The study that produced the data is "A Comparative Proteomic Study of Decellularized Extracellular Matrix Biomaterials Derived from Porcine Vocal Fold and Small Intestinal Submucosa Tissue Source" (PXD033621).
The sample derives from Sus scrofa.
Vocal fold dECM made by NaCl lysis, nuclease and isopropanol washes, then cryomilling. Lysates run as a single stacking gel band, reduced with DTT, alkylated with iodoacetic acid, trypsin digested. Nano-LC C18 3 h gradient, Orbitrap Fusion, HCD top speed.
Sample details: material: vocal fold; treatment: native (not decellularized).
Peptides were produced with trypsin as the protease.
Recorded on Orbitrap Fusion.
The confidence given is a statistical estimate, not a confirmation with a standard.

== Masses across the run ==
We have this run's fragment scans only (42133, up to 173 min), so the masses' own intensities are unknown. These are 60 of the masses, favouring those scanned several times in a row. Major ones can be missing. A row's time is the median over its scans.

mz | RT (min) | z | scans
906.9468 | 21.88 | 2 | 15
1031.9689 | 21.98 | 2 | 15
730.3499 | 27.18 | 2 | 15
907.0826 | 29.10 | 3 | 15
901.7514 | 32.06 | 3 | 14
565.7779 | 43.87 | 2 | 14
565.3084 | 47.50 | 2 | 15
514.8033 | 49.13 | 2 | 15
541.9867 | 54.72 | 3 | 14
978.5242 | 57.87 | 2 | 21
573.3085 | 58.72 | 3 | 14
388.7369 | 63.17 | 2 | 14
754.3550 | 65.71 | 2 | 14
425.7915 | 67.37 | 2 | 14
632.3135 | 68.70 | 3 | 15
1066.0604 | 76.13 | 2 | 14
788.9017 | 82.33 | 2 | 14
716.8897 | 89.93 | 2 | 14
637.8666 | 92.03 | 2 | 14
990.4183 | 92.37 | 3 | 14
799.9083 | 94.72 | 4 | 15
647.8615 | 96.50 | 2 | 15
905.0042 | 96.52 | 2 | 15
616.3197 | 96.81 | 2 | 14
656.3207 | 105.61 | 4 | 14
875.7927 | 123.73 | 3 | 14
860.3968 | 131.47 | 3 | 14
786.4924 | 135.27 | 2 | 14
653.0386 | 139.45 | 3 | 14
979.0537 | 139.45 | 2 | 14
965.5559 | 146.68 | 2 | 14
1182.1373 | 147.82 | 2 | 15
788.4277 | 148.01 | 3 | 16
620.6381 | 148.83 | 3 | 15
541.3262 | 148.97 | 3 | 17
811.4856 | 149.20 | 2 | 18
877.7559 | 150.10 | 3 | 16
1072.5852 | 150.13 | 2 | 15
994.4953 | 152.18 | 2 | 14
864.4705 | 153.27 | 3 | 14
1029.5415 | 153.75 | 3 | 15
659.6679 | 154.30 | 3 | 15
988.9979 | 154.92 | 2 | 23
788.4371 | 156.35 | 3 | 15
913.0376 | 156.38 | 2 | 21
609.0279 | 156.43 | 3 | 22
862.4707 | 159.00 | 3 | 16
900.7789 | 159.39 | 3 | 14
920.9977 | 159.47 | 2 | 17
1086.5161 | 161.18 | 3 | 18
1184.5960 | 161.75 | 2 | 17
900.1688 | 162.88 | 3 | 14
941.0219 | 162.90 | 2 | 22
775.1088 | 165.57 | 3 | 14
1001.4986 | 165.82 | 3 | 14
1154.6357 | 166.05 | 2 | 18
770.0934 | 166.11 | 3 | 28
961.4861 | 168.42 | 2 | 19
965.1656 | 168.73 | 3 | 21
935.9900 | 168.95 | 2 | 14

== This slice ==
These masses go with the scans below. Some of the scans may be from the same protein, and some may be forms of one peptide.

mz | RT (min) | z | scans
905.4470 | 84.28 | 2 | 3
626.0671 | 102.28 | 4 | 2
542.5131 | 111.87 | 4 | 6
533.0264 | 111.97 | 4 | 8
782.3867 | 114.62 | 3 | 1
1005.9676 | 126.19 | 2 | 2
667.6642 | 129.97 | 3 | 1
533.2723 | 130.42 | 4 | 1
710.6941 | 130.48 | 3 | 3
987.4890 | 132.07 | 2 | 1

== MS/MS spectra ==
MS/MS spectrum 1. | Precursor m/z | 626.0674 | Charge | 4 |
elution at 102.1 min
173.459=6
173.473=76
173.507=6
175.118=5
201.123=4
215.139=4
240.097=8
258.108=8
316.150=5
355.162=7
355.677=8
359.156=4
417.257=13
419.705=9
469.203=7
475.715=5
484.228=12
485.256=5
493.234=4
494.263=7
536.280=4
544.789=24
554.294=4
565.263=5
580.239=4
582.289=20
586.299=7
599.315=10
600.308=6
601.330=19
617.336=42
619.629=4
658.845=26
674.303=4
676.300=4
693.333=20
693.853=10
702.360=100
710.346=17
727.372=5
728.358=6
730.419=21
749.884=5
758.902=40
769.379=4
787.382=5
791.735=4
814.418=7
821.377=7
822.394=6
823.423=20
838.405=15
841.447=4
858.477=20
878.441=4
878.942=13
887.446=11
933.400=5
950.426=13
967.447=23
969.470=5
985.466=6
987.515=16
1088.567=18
Peptide call: EN[Deamidated]KNLQQEISDLTEQIAEGGKR
How sure: 75%
Lower-ranked matches: ENKN[Deamidated]LQQEISDLTEQIAEGGKR - 20%
What each peak is (first sequence):
175.118  y1
201.123  IS internal
215.139  LT internal
240.097  QE-H2O internal
258.108  QE internal
316.150  ISD internal
355.162  b3-H2O
355.677  b6-H2O++
359.156  TEQ internal
417.257  y4
419.705  b7-H2O++
469.203  b4-H2O
484.228  b8-H2O++
485.256  y9-H2O++
493.234  b8++
494.263  y9++
536.280  y10-NH3++
544.789  y10++
582.289  b5-H2O
601.330  y11++
617.336  y6
658.845  y12++
693.853  y13-NH3++
702.360  y13++
710.346  b6-H2O
728.358  b6
730.419  y7
758.902  y14++
814.418  y15-H2O++
822.394  b14++
823.423  y15++
838.405  b7-H2O
841.447  y8-NH3
858.477  y8
878.441  y16-H2O++
878.942  y16-NH3++
887.446  y16++
967.447  b8-H2O
969.470  b17-H2O++
985.466  b8
987.515  y9
1088.567  y10

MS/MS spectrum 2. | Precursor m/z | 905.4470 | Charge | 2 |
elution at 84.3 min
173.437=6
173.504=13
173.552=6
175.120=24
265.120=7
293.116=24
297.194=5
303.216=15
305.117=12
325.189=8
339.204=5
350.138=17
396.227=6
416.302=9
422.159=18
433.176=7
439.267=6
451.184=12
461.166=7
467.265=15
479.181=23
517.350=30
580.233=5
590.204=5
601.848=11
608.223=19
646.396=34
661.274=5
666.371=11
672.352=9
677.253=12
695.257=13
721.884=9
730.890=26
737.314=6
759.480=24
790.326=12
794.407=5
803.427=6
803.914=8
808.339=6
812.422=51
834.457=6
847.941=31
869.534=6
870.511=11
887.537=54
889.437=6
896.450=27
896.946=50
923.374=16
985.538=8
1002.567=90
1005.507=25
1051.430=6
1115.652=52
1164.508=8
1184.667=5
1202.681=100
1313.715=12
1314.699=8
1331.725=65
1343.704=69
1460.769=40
Peptide call: N[Deamidated]AYEESLDQLETLKR
How sure: 99%
What each peak is:
175.120  y1
265.120  YE-CO internal
293.116  YE internal
303.216  y2
350.138  b3
416.302  y3
422.159  YEE internal
451.184  a4
461.166  b4-H2O
479.181  b4
517.350  y4
580.233  a5
601.848  y10++
608.223  b5
646.396  y5
666.371  y11++
677.253  b6-H2O
695.257  b6
721.884  y12-H2O++
730.890  y12++
759.480  y6
790.326  b7-H2O
803.914  y13-NH3++
808.339  b7
812.422  y13++
847.941  y14++
869.534  y7-H2O
870.511  y7-NH3
887.537  y7
896.450  precursor-H2O++
896.946  precursor-NH3++
923.374  b8
985.538  y8-NH3
1002.567  y8
1051.430  b9
1115.652  y9
1164.508  b10
1184.667  y10-H2O
1202.681  y10
1313.715  y11-H2O
1314.699  y11-NH3
1331.725  y11
1460.769  y12

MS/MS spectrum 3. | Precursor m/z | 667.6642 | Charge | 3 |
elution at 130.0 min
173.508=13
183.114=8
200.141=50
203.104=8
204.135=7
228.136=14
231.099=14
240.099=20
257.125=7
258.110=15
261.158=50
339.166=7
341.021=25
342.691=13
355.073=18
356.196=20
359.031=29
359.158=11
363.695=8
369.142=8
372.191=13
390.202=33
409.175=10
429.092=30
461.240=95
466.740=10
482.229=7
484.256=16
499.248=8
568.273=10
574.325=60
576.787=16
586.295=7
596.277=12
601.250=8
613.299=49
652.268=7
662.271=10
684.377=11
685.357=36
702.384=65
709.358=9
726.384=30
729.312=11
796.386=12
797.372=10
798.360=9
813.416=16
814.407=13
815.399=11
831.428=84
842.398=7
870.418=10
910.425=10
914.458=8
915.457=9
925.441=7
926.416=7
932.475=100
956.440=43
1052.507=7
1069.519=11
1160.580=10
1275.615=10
Peptide call: NLQQEIS[Formyl]DLTEQIAEGGK
How sure: 90%
What each peak is:
200.141  a2
203.104  TE-CO internal
204.135  y2
228.136  b2
231.099  TE internal
240.099  QE-H2O internal
257.125  QQ internal
258.110  QE internal
261.158  y3
339.166  b3-NH3
342.691  y7-H2O++
356.196  b3
359.158  TEQ internal
372.191  y4-H2O
390.202  y4
461.240  y5
466.740  y9++
484.256  b4
574.325  y6
596.277  b5-NH3
613.299  b5
684.377  y7-H2O
685.357  y7-NH3
702.384  y7
709.358  b6-NH3
726.384  b6
813.416  y8-H2O
814.407  y8-NH3
831.428  y8
914.458  y9-H2O
915.457  y9-NH3
932.475  y9
956.440  b8
1052.507  b9-NH3
1069.519  b9
1160.580  y11
1275.615  y12

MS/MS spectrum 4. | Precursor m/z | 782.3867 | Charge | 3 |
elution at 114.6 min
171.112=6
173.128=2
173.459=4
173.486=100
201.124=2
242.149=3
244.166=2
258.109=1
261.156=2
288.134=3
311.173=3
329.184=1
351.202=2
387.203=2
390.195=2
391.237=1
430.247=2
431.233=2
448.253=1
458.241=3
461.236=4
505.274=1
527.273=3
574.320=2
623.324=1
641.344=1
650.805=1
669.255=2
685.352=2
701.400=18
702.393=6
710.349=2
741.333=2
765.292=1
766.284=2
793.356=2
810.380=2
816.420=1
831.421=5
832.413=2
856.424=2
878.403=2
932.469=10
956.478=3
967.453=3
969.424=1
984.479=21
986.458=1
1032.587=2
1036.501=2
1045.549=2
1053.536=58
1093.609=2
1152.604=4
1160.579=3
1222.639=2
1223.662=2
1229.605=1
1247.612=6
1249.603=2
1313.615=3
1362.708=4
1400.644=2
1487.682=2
Peptide call: EN[Deamidated]KNLQQEISDLTEQIAEGGK
How sure: 40%
Lower-ranked matches: ENKN[Deamidated]LQQEISDLTEQIAEGGK - 40%; ENKNLQ[Deamidated]QEISDLTEQIAEGGK - 5%
What each peak is (first sequence):
261.156  y3
390.195  y4
461.236  y5
574.320  y6
650.805  b11++
685.352  y7-NH3
710.349  b6-H2O
831.421  y8
856.424  b7
932.469  y9
967.453  b8-H2O
1045.549  y10
1160.579  y11
1229.605  y12-H2O
1247.612  y12

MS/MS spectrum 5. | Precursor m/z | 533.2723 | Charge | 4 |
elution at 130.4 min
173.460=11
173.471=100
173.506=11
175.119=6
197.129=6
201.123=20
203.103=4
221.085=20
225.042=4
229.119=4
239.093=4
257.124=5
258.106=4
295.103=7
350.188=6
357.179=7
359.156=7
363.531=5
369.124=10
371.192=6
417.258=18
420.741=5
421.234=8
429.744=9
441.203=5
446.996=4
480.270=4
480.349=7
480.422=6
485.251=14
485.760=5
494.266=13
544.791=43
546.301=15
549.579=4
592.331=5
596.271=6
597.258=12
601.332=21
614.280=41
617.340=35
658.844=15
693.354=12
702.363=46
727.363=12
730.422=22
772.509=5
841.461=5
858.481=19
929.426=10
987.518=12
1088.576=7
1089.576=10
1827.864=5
Peptide call: N[Deamidated]LQQEISDLTEQIAEGGKR
How sure: 95%
What each peak is:
175.119  y1
201.123  a2
229.119  b2
257.124  QQ internal
357.179  b3
359.156  TEQ internal
363.531  y10+++
371.192  QEI internal
417.258  y4
420.741  y8-H2O++
421.234  y8-NH3++
429.744  y8++
494.266  y9++
544.791  y10++
546.301  y5
592.331  y11-H2O++
596.271  b5-H2O
597.258  b5-NH3
601.332  y11++
614.280  b5
617.340  y6
658.844  y12++
693.354  y13-H2O++
702.363  y13++
727.363  b6
730.422  y7
841.461  y8-NH3
858.481  y8
929.426  b8
987.518  y9
1088.576  y10
1827.864  b17

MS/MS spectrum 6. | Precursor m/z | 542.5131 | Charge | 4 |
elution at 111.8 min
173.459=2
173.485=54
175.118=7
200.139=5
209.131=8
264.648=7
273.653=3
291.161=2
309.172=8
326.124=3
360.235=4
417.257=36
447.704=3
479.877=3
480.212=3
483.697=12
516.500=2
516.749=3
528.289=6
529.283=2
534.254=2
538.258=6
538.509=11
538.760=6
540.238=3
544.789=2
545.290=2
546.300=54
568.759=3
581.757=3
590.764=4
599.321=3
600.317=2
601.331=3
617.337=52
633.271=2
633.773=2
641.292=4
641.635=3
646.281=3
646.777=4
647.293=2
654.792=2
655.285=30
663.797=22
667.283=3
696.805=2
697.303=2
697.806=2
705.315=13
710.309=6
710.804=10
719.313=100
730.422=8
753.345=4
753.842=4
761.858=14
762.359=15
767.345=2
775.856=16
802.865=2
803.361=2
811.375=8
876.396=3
Peptide call: NLQQEISDLTEQIAEGGKR and a calcium ion in place of two protons (+37.947 Da), position not fixed by the fragments
How sure: 40%
What each peak is:
175.118  y1
200.139  a2
209.131  y4++
264.648  y5-H2O++
273.653  y5++
309.172  y6++
360.235  y3
417.257  y4
528.289  y5-H2O
538.258  precursor-NH3++++
538.509  precursor-NH3++++ M+1
538.760  precursor-NH3++++ M+2
544.789  y10++
545.290  y10++ M+1
546.300  y5
599.321  y6-H2O
601.331  y11++
617.337  y6
730.422  y7

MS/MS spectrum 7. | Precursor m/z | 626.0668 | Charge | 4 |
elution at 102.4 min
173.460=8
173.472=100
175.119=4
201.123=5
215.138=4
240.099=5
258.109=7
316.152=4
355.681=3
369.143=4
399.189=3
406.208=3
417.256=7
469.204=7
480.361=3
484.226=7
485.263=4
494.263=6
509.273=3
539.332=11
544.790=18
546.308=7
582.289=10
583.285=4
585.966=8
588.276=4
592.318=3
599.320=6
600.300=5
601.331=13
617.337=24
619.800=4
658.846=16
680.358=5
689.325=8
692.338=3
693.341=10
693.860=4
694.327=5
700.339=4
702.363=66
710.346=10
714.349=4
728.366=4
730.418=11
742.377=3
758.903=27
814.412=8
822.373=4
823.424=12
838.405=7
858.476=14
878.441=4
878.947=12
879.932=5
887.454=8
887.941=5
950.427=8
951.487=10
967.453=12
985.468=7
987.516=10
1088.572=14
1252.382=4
Relative to scan 5, this peptide measures about 371.18 Da heavier. Shared peaks include that scan's y8, y9, y9++, y10, y10++, y11++, y12++ and y13++. Shifted by that mass: scan 5's b2 to 600.300 (b5 here), b3 to 728.366 (b6 here), b5 to 985.468 (b8 here).
Peptide call: EN[Deamidated]KNLQQEISDLTEQIAEGGKR
How sure: 55%
Lower-ranked matches: ENKN[Deamidated]LQQEISDLTEQIAEGGKR - 40%
What each peak is (first sequence):
175.119  y1
201.123  IS internal
215.138  LT internal
240.099  QE-H2O internal
258.109  QE internal
316.152  ISD internal
355.681  b6-H2O++
417.256  y4
469.204  b4-H2O
484.226  b8-H2O++
485.263  y9-H2O++
494.263  y9++
544.790  y10++
546.308  y5
582.289  b5-H2O
592.318  y11-H2O++
599.320  y6-H2O
600.300  b5
601.331  y11++
617.337  y6
658.846  y12++
702.363  y13++
710.346  b6-H2O
728.366  b6
730.418  y7
758.903  y14++
814.412  y15-H2O++
823.424  y15++
838.405  b7-H2O
858.476  y8
878.441  y16-H2O++
878.947  y16-NH3++
887.454  y16++
951.487  y17++
967.453  b8-H2O
985.468  b8
987.516  y9
1088.572  y10

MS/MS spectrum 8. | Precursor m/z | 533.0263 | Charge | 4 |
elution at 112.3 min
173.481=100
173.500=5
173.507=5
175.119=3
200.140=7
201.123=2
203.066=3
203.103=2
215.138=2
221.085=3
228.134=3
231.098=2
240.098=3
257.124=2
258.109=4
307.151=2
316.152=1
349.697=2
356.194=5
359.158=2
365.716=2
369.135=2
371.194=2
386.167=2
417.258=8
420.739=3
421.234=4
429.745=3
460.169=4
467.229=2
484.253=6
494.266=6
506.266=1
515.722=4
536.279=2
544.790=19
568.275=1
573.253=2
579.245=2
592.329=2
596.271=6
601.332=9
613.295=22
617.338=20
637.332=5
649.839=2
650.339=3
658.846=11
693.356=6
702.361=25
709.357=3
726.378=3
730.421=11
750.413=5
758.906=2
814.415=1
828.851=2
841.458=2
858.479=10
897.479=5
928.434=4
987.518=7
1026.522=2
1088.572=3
Compared with scan 5, the neutral mass is about 0.98 Da lighter. The peaks in common include that scan's y8++, y9, y9++, y10, y10++, y11++, y12++ and y13++. Moved by the same mass: scan 5's b2 to 228.134, b3 to 356.194, b5 to 613.295, b6 to 726.378, b8 to 928.434.
Peptide call: NLQQEISDLTEQIAEGGKR
How sure: 99%
What each peak is:
175.119  y1
200.140  a2
201.123  IS internal
203.066  SD internal
203.103  TE-CO internal
215.138  LT internal
228.134  b2
231.098  TE internal
240.098  QE-H2O internal
257.124  QQ internal
258.109  QE internal
316.152  ISD internal
356.194  b3
359.158  TEQ internal
365.716  y7++
371.194  QEI internal
386.167  QQE internal
417.258  y4
420.739  y8-H2O++
421.234  y8-NH3++
429.745  y8++
467.229  b4-NH3
484.253  b4
494.266  y9++
506.266  y14+++
536.279  y10-NH3++
544.790  y10++
592.329  y11-H2O++
596.271  b5-NH3
601.332  y11++
613.295  b5
617.338  y6
649.839  y12-H2O++
650.339  y12-NH3++
658.846  y12++
693.356  y13-H2O++
702.361  y13++
709.357  b6-NH3
726.378  b6
730.421  y7
758.906  y14++
814.415  y15-H2O++
841.458  y8-NH3
858.479  y8
928.434  b8
987.518  y9
1088.572  y10

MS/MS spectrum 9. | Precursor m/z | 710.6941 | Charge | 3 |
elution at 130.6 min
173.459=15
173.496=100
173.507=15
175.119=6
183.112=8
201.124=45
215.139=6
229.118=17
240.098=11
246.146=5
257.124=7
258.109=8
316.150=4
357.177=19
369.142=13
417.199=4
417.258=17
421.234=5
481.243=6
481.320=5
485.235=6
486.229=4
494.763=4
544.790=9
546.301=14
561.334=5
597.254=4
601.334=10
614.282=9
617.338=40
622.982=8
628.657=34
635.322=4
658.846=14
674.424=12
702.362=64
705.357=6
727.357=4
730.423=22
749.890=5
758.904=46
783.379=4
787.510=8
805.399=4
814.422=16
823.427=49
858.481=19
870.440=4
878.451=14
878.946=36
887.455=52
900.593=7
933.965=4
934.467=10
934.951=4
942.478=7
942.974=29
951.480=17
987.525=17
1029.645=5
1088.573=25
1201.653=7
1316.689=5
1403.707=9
The same neutral mass as scan 5, at another charge and at about the same time. The peaks in common include that scan's y7, y8, y9, y10, y10++, y11++, y12++ and y13++.
Peptide call: N[Deamidated]LQQEISDLTEQIAEGGKR
How sure: 95%
What each peak is:
175.119  y1
201.124  a2
215.139  LT internal
229.118  b2
240.098  QE-H2O internal
257.124  QQ internal
258.109  QE internal
316.150  ISD internal
357.177  b3
417.199  SDLT internal
417.258  y4
421.234  y8-NH3++
485.235  b4
544.790  y10++
546.301  y5
597.254  b5-NH3
601.334  y11++
614.282  b5
617.338  y6
658.846  y12++
702.362  y13++
727.357  b6
730.423  y7
758.904  y14++
814.422  y15-H2O++
823.427  y15++
858.481  y8
878.451  y16-H2O++
878.946  y16-NH3++
887.455  y16++
942.478  y17-H2O++
942.974  y17-NH3++
951.480  y17++
987.525  y9
1088.573  y10
1201.653  y11
1316.689  y12
1403.707  y13

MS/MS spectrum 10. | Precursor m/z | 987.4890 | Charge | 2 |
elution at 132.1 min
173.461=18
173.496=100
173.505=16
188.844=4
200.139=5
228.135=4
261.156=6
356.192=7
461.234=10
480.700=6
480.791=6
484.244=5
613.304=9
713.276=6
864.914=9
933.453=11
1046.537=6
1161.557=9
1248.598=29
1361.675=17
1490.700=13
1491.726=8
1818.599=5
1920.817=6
Relative to scan 3, this peptide measures about 27.01 Da lighter. Shared peaks include that scan's b2, b3, b4, b5, y3 and y5. Shifted by that mass: that scan's y12 to 1248.598.
Peptide call: NLQQEISDLTEQ[Deamidated]IAEGGK
How sure: 90%
What each peak is:
200.139  a2
228.135  b2
261.156  y3
356.192  b3
461.234  y5
484.244  b4
613.304  b5
864.914  y16-H2O++
933.453  y9
1046.537  y10
1161.557  y11
1248.598  y12
1361.675  y13
1490.700  y14

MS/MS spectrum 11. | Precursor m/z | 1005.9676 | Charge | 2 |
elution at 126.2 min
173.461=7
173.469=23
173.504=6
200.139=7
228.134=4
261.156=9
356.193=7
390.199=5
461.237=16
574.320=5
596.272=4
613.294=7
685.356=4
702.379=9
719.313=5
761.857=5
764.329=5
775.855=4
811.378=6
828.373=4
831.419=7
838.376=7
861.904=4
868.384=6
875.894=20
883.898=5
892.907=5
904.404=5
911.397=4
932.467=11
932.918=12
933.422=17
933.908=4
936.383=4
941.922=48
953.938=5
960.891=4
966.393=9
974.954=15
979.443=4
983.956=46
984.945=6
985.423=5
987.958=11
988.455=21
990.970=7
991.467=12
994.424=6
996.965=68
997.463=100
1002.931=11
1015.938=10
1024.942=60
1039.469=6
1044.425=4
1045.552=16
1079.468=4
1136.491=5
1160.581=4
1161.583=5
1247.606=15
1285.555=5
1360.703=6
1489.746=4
Against scan 3, this peptide measures about 9.95 Da heavier. Shared peaks include that scan's y3, y4, y5, y6, y7, y8, y9 and y11. Moved by the same mass: that scan's b8 to 966.393, b9 to 1079.468.
Peptide call: NLQQEISDLTEQIAEGGK with a calcium ion in place of two protons (+37.947 Da); the site is not settled
How sure: 90%
What each peak is:
200.139  a2
228.134  b2
261.156  y3
356.193  b3
390.199  y4
461.237  y5
574.320  y6
685.356  y7-NH3
702.379  y7
764.329  b6
828.373  y15++
831.419  y8
883.898  y16-NH3++
932.467  y9
966.393  b8
996.965  precursor-H2O++
997.463  precursor-NH3++
1045.552  y10
1079.468  b9
1160.581  y11
1161.583  y11 M+1
1247.606  y12
1360.703  y13

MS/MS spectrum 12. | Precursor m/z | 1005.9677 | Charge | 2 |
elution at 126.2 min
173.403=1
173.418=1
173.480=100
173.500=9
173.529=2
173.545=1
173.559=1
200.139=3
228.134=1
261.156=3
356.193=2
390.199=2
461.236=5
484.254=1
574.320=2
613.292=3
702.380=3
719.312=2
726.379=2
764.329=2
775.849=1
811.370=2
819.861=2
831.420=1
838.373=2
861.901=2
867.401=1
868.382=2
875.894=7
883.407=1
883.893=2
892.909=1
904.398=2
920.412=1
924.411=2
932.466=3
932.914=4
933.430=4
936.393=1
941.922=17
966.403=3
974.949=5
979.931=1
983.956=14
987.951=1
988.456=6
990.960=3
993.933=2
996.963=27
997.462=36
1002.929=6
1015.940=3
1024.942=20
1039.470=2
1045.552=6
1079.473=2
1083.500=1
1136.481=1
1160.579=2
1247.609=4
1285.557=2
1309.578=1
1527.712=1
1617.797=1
Same precursor as scan 11 and at about the same time. A modification may sit on another residue here, which would move the fragments between the two sites. Recurring here: that scan's y3, y4, y5, y6, y7, y8, y9 and y10.
Peptide call: NLQQEISDLTEQIAEGGK plus a calcium ion in place of two protons (+37.947 Da), site not determined
How sure: 90%
What each peak is:
200.139  a2
228.134  b2
261.156  y3
356.193  b3
390.199  y4
461.236  y5
484.254  b4
574.320  y6
613.292  b5
702.380  y7
726.379  b6
819.861  y15-NH3++
831.420  y8
883.407  y16-H2O++
883.893  y16-NH3++
932.466  y9
996.963  precursor-H2O++
997.462  precursor-NH3++
1045.552  y10
1079.473  b9
1285.557  y12

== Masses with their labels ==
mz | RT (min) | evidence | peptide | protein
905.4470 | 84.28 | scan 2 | N[Deamidated]AYEESLDQLETLKR | MYH1 (or a close relative)
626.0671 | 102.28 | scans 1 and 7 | EN[Deamidated]KNLQQEISDLTEQIAEGGKR (site uncertain) | MYH1 (or a close relative)
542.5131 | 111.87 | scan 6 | NLQQEISDLTEQIAEGGKR + a calcium ion in place of two protons (+37.947 Da) (site open) (only a guess) | MYH1 (or a close relative), if the peptide is right
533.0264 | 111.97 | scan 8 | NLQQEISDLTEQIAEGGKR | MYH1 (or a close relative)
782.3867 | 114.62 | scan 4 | EN[Deamidated]KNLQQEISDLTEQIAEGGK (site uncertain) | MYH1 (or a close relative)
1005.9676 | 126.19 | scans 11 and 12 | NLQQEISDLTEQIAEGGK plus a calcium ion in place of two protons (+37.947 Da), site not determined | MYH1 (or a close relative)
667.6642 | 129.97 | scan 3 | NLQQEIS[Formyl]DLTEQIAEGGK | MYH1 (or a close relative)
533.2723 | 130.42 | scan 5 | N[Deamidated]LQQEISDLTEQIAEGGKR | MYH1 (or a close relative)
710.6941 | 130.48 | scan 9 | N[Deamidated]LQQEISDLTEQIAEGGKR | MYH1 (or a close relative)
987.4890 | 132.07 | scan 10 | NLQQEISDLTEQ[Deamidated]IAEGGK | MYH1 (or a close relative)

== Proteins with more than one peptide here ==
- Scans 1, 2, 3, 4, 5, 7, 8, 9, 10, 11 and 12: 5 peptides of Myosin-1 (MYH1, Q9TV61). These scans cover residues 1490-1526 of its 1939 residues. Each could also come from a close relative. Scan 6 may belong here too.